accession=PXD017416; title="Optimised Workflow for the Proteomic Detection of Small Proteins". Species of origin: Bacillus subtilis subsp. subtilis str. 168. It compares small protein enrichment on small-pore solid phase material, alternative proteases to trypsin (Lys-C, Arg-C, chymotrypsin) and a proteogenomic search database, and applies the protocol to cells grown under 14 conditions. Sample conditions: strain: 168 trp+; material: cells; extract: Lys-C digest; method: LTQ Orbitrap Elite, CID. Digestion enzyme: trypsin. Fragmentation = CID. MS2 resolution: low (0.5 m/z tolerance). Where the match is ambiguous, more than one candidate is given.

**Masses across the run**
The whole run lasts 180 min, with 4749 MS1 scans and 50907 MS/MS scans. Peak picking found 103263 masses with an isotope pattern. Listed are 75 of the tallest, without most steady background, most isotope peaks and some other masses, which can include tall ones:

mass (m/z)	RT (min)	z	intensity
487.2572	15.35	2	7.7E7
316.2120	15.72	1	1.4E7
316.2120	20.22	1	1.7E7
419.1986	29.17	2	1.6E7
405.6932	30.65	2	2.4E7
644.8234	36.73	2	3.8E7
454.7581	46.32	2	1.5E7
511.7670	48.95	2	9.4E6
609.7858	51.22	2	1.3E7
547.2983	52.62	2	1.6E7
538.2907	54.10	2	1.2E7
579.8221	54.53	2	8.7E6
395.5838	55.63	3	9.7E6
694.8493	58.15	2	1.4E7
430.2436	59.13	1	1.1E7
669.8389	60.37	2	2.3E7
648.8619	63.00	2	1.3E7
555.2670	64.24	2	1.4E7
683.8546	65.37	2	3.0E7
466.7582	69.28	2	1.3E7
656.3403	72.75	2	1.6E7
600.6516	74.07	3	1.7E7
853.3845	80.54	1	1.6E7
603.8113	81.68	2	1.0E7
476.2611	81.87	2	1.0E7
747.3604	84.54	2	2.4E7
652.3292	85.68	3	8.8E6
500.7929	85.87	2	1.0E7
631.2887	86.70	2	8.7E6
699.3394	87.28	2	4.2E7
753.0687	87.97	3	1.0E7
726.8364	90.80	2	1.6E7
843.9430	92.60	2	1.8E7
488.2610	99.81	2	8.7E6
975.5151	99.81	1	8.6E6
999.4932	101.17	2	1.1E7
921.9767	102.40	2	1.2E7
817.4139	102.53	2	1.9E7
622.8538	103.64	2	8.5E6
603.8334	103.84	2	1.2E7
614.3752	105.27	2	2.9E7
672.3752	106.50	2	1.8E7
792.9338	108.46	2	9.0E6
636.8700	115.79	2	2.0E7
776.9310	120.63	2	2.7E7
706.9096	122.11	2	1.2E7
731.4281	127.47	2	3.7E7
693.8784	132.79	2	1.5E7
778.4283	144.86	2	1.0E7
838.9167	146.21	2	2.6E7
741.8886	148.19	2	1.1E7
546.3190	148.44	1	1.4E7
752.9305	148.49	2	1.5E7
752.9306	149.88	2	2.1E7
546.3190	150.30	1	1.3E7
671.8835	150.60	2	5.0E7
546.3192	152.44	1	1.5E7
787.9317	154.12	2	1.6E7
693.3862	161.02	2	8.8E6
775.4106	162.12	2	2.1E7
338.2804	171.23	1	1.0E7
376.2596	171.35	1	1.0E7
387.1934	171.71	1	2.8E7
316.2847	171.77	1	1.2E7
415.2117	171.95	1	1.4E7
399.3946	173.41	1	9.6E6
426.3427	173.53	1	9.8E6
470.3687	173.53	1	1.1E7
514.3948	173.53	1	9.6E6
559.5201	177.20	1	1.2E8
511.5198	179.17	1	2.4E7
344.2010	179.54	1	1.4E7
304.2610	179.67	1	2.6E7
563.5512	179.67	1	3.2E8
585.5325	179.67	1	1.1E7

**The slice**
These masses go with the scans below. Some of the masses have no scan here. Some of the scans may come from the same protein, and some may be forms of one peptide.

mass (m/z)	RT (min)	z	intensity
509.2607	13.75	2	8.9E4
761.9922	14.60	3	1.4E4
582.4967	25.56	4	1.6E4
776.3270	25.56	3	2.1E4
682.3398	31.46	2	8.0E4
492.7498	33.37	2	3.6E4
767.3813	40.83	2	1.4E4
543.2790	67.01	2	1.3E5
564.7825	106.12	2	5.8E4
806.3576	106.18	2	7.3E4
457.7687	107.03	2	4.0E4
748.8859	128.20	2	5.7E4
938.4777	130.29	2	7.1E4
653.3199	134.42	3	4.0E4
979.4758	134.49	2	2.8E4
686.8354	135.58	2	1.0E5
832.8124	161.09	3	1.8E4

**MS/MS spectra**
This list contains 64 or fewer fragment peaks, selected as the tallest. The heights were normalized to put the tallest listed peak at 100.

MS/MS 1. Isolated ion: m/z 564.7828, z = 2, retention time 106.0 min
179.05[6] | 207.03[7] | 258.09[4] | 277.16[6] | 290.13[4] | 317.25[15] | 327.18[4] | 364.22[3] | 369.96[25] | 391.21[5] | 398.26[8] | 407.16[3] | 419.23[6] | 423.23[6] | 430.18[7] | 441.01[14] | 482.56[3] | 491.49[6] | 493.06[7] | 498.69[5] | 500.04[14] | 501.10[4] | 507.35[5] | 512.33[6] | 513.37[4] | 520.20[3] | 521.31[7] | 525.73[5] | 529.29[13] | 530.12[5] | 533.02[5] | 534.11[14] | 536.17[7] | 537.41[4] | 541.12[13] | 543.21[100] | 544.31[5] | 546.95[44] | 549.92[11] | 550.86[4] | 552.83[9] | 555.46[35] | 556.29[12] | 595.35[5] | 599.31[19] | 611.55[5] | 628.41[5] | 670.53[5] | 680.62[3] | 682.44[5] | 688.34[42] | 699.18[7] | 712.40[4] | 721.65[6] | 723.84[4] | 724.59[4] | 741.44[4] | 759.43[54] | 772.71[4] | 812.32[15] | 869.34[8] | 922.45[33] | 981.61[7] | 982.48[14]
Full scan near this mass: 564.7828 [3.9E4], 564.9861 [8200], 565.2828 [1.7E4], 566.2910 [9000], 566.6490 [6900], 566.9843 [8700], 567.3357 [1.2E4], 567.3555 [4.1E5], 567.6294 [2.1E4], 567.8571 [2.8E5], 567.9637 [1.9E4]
Possible identities:
#1 (carb)-YYAEELGLK (good)
Source protein: SPbeta prophage-derived uncharacterized protein YopR (yopR, O34558)
Annotation: a1 179.05, b1 207.03, y3 317.25, b2 369.96, b3-H2O 423.23, y4 430.18, b3 441.01, precursor-H2O^2 555.46, y6 688.34, b5 699.18, y7-H2O 741.44, y7 759.43, b6 812.32, b7 869.34, y8 922.45, b8 982.48

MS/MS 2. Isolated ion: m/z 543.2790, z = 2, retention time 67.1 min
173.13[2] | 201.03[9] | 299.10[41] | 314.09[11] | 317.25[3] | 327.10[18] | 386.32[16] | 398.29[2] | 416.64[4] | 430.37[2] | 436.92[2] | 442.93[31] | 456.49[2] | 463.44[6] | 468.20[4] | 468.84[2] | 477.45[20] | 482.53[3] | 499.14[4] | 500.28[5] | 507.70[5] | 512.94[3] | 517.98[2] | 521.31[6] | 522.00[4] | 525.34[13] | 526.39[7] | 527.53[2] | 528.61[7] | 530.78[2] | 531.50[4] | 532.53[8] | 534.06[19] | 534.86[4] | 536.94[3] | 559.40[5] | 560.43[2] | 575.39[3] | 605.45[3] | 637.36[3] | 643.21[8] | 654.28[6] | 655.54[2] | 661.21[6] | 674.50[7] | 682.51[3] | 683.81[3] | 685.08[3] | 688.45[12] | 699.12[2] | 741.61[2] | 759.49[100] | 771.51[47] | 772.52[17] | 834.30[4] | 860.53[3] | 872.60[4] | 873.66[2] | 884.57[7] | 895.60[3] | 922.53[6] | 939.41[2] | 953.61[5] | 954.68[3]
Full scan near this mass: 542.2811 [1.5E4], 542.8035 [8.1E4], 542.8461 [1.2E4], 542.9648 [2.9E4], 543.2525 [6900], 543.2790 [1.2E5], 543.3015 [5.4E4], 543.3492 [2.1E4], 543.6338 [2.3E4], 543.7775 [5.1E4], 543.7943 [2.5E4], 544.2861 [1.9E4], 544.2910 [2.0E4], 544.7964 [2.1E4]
Relative to scan 1, this peptide measures about 43.01 Da lighter. Shared peaks include that scan's y3, y4, y6, y7 and y8. Shifted by that mass: that scan's b2 to 327.10, b3 to 398.29, b8 to 939.41.
Possible identities:
#1 YYAEELGLK (firm)
Source protein: SPbeta prophage-derived uncharacterized protein YopR (yopR, O34558)
Annotation: a2 299.10, y3 317.25, b2 327.10, b3 398.29, y4 430.37, precursor-H2O^2 534.06, y5 559.40, y5 13C 560.43, y6 688.45, y7 759.49, y8 922.53, b8 939.41

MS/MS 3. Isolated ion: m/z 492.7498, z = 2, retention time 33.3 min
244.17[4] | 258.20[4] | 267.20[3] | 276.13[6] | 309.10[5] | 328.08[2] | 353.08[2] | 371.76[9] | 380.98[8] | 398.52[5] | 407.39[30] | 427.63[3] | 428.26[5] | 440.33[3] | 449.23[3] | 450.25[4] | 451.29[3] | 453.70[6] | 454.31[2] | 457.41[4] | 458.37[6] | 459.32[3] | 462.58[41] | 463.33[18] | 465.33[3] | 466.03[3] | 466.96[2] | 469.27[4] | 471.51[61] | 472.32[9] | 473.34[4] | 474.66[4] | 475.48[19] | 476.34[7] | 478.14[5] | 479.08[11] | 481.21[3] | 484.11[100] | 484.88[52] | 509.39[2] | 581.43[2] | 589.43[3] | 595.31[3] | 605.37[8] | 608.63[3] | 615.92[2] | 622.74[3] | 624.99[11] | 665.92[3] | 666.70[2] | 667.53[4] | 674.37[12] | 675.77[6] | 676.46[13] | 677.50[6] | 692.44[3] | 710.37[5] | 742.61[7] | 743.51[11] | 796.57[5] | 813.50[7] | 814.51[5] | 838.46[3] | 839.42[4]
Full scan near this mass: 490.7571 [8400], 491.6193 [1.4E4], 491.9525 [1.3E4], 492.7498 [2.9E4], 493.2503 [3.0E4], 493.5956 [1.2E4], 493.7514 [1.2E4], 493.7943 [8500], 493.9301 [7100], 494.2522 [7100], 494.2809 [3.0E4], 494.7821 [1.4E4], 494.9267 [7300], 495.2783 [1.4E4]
Possible identities:
#1 (carb)-QHSMPTLK (good)
Source protein: Uncharacterized protein YtkA (ytkA, P40768)
Annotation: b2 309.10, y7^2 407.39, y4-H2O 440.33, y4 458.37, precursor-H2O^2 484.11, y5 589.43, y6 676.46, y6 13C 677.50, y7 813.50, y7 13C 814.51, b7 838.46

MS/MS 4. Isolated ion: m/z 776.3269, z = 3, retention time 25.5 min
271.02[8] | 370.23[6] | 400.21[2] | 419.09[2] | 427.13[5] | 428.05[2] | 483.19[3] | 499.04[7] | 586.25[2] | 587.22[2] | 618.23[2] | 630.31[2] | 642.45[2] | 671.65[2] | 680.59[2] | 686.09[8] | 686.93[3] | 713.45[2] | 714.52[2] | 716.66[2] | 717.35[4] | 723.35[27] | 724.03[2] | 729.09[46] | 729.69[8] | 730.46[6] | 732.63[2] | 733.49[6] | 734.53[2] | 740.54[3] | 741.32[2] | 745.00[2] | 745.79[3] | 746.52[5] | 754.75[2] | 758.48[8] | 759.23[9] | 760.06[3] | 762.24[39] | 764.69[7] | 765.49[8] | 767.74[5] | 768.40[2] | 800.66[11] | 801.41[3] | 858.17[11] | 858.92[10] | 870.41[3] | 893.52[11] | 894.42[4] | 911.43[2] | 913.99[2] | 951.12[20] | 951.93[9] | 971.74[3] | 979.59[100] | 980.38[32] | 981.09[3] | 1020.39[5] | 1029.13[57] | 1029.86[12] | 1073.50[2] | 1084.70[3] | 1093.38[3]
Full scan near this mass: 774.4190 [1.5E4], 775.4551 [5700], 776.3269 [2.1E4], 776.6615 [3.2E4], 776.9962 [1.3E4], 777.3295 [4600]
Possible identities:
#1 (carb)-VQVGDADAASNQSEEEHSHHH (good)
Source protein: Uncharacterized protein YtkA (ytkA, P40768)
Annotation: b2 271.02, b3 370.23, b4 427.13, y20-H2O^3 or y20-NH3^3 723.35, y20^3 or y12^2 729.09, y14^2 800.66, y15^2 858.17, b9 870.41, y16^2 893.52, y17^2 951.12, y18^2 979.59, y19^2 1029.13

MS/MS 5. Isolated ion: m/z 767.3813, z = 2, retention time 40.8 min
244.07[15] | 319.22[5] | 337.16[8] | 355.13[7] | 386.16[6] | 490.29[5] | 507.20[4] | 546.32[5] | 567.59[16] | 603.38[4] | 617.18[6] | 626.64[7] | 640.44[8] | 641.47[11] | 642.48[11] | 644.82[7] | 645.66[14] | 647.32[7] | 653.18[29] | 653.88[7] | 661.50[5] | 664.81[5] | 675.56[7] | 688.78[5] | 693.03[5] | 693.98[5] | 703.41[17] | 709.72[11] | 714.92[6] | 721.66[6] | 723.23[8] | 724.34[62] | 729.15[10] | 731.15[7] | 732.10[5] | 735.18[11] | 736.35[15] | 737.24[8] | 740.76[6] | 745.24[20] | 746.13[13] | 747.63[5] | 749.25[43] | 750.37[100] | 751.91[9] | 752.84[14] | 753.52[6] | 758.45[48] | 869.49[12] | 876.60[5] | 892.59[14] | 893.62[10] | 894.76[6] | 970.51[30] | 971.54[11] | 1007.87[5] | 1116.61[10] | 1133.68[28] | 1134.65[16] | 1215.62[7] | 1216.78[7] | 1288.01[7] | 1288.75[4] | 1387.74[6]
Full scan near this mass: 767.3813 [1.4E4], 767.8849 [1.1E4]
Possible identities:
#1 EDGVYTVQSHVTAK (firm)
Source protein: Uncharacterized protein YtkA (ytkA, P40768)
Annotation: y3 319.22, b5-H2O 546.32, y10^2 567.59, y11^2 617.18, y6 642.48, y12^2 645.66, b6-H2O 647.32, a7 736.35, y7-NH3 753.52, precursor-H2O^2 758.45, y8 869.49, b8 892.59, y9 970.51, y9 13C 971.54, b10 1116.61, y10 1133.68, y10 13C 1134.65, a12 1288.75

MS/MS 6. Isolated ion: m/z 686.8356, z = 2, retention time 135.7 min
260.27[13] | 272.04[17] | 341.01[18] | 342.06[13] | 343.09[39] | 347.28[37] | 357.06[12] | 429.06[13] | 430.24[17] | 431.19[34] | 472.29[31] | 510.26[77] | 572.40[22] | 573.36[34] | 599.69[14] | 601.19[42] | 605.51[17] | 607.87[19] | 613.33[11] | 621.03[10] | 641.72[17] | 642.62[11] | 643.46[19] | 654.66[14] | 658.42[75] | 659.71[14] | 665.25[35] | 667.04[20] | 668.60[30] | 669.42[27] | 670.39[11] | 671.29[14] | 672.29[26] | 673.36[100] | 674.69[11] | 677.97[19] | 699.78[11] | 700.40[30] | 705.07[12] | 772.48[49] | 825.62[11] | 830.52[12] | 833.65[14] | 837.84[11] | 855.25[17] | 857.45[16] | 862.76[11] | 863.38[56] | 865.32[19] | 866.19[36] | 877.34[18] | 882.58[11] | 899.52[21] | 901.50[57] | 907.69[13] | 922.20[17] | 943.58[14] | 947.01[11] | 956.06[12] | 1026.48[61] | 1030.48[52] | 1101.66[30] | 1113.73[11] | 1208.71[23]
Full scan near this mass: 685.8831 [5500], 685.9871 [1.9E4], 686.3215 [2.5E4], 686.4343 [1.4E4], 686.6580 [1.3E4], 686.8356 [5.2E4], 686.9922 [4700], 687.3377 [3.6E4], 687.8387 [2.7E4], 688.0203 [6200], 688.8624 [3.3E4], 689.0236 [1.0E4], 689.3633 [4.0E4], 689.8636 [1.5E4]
Possible identities:
#1 (carb)-DIAEEVYYSLK (good)
Source protein: SPbeta prophage-derived uncharacterized protein YopJ (yopJ, O31928)
Annotation: y2 260.27, b2 272.04, b3 343.09, y3 347.28, b4 472.29, y4 510.26, b5 601.19, y10^2 607.87, y5 673.36, precursor-H2O^2 677.97, b6 700.40, y6 772.48, b7 863.38, y7 901.50, b8 1026.48, y8 1030.48, y9 1101.66, b10-H2O 1208.71

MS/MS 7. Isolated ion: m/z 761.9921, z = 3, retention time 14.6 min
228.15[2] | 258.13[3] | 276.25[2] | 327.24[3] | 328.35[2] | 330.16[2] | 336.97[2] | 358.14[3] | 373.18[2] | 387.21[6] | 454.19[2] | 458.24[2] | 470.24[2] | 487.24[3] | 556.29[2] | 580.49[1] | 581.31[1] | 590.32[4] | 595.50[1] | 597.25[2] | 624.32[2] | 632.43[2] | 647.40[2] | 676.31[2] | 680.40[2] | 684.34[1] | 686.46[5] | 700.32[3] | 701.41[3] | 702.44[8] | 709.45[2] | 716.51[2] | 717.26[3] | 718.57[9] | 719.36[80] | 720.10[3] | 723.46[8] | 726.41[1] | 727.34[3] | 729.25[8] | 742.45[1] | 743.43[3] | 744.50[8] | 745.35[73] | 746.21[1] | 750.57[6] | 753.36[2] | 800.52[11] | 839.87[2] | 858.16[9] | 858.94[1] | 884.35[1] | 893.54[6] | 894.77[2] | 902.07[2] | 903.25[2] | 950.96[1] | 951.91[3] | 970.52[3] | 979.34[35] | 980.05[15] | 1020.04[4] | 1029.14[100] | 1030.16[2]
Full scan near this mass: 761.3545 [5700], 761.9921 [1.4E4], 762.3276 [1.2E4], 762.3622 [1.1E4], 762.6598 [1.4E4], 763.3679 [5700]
Relative to scan 4, the neutral mass is about 43.00 Da lighter. The peaks in common include scan 4's y14^2, y15^2, y16^2, y18^2 and y19^2. Shifted by that mass: that scan's b2 to 228.15, b3 to 327.24.
Possible identities:
#1 VQVGDADAASNQSEEEHSHHH (good)
Source protein: Uncharacterized protein YtkA (ytkA, P40768)
Annotation: b2 228.15, b3 327.24, y12^2 or y20^3 729.25, y14^2 800.52, y15^2 858.16, y16^2 893.54, y18^2 979.34, y19^2 1029.14

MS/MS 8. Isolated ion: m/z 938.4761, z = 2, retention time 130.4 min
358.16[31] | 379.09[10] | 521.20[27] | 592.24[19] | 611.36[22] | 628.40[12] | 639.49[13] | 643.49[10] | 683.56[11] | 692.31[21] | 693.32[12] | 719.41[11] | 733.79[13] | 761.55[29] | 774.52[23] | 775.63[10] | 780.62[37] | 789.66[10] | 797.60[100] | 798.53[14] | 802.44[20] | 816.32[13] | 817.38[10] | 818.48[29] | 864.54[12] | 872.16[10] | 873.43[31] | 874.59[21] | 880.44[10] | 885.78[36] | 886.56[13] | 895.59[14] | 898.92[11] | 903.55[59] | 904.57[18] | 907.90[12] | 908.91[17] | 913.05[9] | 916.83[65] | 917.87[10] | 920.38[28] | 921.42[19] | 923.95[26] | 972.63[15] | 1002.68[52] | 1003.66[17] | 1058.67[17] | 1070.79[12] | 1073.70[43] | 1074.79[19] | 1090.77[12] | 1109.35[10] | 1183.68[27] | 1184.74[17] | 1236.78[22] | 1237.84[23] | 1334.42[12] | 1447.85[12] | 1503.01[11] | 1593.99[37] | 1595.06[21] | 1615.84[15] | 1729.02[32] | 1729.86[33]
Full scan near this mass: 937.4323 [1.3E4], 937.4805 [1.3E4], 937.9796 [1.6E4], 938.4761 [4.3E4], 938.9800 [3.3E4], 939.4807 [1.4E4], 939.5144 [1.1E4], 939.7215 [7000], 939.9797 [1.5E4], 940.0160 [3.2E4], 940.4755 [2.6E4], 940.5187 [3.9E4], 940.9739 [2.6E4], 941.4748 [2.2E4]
Possible identities: unknown

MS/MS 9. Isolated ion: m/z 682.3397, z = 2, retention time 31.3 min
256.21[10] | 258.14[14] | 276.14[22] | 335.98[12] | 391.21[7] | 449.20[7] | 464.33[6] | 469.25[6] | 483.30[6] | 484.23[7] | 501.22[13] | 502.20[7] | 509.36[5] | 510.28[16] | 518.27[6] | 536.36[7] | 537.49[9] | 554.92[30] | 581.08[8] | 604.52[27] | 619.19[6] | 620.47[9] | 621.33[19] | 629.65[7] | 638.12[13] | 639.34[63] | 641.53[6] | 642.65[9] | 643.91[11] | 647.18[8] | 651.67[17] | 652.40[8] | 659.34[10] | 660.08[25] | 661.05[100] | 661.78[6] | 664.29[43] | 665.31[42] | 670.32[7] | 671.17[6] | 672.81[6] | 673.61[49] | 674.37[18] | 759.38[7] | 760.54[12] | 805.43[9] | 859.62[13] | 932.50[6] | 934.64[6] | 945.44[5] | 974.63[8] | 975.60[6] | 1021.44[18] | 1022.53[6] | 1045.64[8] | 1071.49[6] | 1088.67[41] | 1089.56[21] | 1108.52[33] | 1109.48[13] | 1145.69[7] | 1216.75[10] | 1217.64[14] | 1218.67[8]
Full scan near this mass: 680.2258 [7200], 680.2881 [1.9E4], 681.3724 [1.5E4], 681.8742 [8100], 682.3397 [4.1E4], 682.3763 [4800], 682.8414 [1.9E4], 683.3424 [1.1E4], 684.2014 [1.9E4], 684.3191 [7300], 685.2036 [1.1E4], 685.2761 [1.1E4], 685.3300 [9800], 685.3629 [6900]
Possible identities:
#1 (carb)-LVSSEQGTKDEK (good)
Source protein: Dihydrofolate reductase (dfrA, P11045)
Annotation: b2 256.21, y2-H2O 258.14, y2 276.14, y3 391.21, y4-H2O 501.22, y10^2 554.92, y11^2 604.52, y5 620.47, y6-H2O or a6 659.34, b6-NH3 670.32, precursor-H2O^2 673.61, y7 805.43, a9 945.44, y9 1021.44, y9 13C 1022.53, b10-NH3 1071.49, b10 1088.67, b10 13C 1089.56, y10 1108.52, y10 13C 1109.48, b11 1217.64, b11 13C 1218.67

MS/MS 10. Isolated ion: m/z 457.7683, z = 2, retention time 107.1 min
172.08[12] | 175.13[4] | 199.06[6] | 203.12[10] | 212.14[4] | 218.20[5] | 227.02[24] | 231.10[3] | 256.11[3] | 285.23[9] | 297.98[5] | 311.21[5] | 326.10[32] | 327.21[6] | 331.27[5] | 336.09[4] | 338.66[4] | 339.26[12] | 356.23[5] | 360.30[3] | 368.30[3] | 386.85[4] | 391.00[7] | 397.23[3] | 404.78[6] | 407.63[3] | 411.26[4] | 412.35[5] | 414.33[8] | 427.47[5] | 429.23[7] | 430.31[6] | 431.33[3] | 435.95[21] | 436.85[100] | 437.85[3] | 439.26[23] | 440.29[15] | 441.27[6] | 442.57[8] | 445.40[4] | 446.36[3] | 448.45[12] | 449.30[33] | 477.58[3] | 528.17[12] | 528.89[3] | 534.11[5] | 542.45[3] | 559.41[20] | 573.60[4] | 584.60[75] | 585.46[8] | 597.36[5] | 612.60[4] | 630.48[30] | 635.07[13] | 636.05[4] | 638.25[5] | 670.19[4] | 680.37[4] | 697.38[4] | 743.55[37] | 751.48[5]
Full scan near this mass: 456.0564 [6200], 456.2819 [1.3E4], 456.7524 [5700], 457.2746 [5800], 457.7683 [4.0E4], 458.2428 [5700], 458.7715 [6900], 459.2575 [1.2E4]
Possible identities:
#1 (carb)-QLADILAK (good)
Source protein: FlaA locus 22.9 kDa protein (ylxF, P23454)
Annotation: b1 172.08, y2 218.20, b2 285.23, y3 331.27, b3-NH3 339.26, b3 356.23, y5 559.41, y6 630.48, b6 697.38, y7 743.55, b7-NH3 751.48

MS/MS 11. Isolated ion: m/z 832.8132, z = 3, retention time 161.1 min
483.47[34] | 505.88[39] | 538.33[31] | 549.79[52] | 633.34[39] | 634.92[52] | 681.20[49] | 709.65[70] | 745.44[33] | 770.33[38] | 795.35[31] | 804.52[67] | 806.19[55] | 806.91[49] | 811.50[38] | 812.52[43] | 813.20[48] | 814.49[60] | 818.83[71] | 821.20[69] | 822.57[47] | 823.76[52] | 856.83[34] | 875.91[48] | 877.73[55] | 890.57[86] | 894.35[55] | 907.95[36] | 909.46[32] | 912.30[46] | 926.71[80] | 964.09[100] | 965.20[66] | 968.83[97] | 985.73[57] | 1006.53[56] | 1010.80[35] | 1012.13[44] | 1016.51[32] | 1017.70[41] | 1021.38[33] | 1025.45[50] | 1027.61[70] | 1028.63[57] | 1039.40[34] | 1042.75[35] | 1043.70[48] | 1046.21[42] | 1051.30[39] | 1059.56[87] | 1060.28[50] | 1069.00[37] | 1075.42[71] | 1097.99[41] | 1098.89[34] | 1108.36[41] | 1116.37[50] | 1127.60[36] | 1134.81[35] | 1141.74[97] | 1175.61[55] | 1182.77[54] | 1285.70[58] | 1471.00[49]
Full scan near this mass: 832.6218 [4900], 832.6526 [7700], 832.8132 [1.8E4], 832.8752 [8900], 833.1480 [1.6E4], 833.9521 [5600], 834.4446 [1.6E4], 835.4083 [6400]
Possible identities:
#1 (carb)-AVLRLLFEGVSGLAHSELLSLTK (fair)
Source protein: SPbeta prophage-derived uncharacterized protein YopR (yopR, O34558), if the peptide is right
Annotation: b4 483.47, y12^2 634.92, b6 709.65, y16^2 821.20, y8 890.57, b17^2 912.30, b18^2 968.83, b8 985.73, b19^2 1025.45, y9 1027.61, y9 13C 1028.63, b9 1042.75, b20^2 1069.00, b10 1141.74, b22^2 1175.61, b12 1285.70

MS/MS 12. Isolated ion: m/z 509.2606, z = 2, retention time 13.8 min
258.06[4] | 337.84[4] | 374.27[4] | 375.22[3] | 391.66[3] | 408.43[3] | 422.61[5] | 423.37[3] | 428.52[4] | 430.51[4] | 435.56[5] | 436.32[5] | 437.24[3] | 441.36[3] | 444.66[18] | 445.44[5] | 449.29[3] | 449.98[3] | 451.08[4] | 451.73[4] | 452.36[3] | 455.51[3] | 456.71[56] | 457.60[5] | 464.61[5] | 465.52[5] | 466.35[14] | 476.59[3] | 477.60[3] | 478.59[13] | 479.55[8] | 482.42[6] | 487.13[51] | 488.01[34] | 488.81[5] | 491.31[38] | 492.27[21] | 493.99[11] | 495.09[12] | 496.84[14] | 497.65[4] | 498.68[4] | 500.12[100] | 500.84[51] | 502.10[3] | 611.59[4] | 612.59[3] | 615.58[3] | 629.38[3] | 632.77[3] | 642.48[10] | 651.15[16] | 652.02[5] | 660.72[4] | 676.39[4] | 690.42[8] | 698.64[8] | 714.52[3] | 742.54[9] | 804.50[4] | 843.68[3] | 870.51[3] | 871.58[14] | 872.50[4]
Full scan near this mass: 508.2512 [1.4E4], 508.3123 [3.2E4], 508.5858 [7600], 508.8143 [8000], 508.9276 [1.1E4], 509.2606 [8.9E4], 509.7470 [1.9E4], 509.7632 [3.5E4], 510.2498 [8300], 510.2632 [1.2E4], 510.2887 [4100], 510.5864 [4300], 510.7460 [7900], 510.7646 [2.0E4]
Possible identities: unknown

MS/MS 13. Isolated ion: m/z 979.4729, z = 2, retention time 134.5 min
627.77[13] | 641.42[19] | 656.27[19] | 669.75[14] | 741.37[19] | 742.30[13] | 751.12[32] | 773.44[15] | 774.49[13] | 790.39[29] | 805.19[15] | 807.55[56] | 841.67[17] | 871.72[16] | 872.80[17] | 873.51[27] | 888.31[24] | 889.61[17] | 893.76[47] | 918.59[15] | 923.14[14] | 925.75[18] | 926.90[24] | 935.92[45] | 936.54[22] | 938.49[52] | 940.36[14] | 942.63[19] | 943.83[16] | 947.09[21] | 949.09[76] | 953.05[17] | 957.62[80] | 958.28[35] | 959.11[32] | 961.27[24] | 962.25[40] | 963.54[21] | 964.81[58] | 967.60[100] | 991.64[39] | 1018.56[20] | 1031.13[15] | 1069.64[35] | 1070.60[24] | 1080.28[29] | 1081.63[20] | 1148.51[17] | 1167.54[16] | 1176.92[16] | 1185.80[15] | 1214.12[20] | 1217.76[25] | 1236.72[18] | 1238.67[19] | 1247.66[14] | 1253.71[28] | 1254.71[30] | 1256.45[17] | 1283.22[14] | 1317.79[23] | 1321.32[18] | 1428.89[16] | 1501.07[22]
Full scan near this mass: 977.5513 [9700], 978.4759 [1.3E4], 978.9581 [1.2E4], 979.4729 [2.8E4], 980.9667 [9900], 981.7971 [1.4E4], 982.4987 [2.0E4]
Possible identities:
#1 DNDLPWHLPNDLAYFK (good)
Source protein: Dihydrofolate reductase (dfrA, P11045)
Annotation: y5 641.42, b6 741.37, y12^2 751.12, y13^2 807.55, y8 967.60, b8 991.64, y10 1217.76, b11 1317.79

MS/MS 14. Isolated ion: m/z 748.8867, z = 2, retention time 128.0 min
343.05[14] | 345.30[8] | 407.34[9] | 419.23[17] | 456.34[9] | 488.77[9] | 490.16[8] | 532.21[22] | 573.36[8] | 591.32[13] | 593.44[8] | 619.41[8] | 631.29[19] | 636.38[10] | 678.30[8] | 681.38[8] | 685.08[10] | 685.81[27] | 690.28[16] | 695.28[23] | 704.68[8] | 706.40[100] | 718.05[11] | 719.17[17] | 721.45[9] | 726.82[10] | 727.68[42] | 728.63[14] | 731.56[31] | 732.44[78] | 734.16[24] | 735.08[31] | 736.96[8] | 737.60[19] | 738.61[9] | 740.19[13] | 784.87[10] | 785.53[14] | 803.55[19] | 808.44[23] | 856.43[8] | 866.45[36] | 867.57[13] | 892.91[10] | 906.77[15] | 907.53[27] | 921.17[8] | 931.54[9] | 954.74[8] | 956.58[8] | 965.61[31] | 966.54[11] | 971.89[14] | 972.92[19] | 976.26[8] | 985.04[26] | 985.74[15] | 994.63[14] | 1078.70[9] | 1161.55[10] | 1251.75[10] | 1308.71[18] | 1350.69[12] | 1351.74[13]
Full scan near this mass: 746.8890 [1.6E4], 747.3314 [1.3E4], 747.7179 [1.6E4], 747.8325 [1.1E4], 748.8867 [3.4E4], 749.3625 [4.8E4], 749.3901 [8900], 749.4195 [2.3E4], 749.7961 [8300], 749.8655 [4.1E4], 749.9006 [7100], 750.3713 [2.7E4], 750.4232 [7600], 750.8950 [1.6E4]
Possible identities:
#1 (carb)-EVFLVENDYVVK (good)
Source protein: SPbeta prophage-derived uncharacterized protein YopR (yopR, O34558)
Annotation: y3 345.30, b3 419.23, y4-H2O 490.16, b4 532.21, b5 631.29, y6 737.60, y6 13C 738.61, precursor-H2O^2 740.19, b7-H2O 856.43, y7 866.45, y7 13C 867.57, y8 965.61, y8 13C 966.54, y9 1078.70, b10 1251.75, b11 1350.69

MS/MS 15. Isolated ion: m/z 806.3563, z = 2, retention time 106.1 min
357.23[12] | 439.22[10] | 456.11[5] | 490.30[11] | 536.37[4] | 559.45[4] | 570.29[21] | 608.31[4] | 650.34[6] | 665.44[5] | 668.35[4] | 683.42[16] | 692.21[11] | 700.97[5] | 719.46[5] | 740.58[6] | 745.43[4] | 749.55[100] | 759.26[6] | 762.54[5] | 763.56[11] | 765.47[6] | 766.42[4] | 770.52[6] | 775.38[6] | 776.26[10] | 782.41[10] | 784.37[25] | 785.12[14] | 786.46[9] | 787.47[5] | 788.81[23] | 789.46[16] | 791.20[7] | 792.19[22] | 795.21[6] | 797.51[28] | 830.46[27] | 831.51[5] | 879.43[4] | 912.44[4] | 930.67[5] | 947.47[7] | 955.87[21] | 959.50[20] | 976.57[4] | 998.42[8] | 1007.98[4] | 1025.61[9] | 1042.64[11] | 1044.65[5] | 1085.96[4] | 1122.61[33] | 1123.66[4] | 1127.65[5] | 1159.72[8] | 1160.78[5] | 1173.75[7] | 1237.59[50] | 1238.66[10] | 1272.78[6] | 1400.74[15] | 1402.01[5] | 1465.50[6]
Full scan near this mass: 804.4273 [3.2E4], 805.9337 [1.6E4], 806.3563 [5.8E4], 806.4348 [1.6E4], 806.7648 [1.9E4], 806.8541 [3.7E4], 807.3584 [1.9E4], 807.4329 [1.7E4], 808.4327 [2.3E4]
Possible identities:
#1 NPYDYEFLMYEK (firm)
Source protein: Dihydrofolate reductase (dfrA, P11045)
Annotation: b3-H2O 357.23, y3 439.22, b4 490.30, y4 570.29, y5-H2O 665.44, y5 683.42, y10^2 700.97, y11^2 749.55, b6-NH3 765.47, b6 782.41, precursor-H2O^2 797.51, y6 830.46, y6 13C 831.51, b7-NH3 912.44, y7 959.50, b8 1042.64, y8 1122.61, y8 13C 1123.66, y9 1237.59, y9 13C 1238.66, y10 1400.74

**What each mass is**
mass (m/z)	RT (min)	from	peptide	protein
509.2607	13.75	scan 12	unassigned	-
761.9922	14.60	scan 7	VQVGDADAASNQSEEEHSHHH	ytkA
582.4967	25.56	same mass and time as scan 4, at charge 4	(carb)-VQVGDADAASNQSEEEHSHHH	ytkA
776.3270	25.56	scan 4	(carb)-VQVGDADAASNQSEEEHSHHH	ytkA
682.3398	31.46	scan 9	(carb)-LVSSEQGTKDEK	dfrA
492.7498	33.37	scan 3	(carb)-QHSMPTLK	ytkA
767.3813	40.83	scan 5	EDGVYTVQSHVTAK	ytkA
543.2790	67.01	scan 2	YYAEELGLK	yopR
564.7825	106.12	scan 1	(carb)-YYAEELGLK	yopR
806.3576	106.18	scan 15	NPYDYEFLMYEK	dfrA
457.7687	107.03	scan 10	(carb)-QLADILAK	ylxF
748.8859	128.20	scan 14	(carb)-EVFLVENDYVVK	yopR
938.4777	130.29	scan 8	unassigned	-
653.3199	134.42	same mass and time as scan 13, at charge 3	DNDLPWHLPNDLAYFK	dfrA
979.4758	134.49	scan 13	DNDLPWHLPNDLAYFK	dfrA
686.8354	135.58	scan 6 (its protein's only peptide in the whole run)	(carb)-DIAEEVYYSLK	yopJ (rests on one peptide)
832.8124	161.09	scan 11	(carb)-AVLRLLFEGVSGLAHSELLSLTK (uncertain)	yopR, if the peptide is right

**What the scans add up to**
- Scans 1, 2 and 14: 2 peptides of SPbeta prophage-derived uncharacterized protein YopR (yopR, O34558). These scans cover residues 207-218 and 313-321 of its 325 residues. Scan 11 may belong here too.
- Scans 3, 4, 5 and 7: 3 peptides of Uncharacterized protein YtkA (ytkA, P40768). These scans cover residues 102-115 and 117-145 of its 145 residues.
- Scans 9, 13 and 15: 3 peptides of Dihydrofolate reductase (dfrA, P11045). These scans cover residues 17-32 and 136-159 of its 168 residues.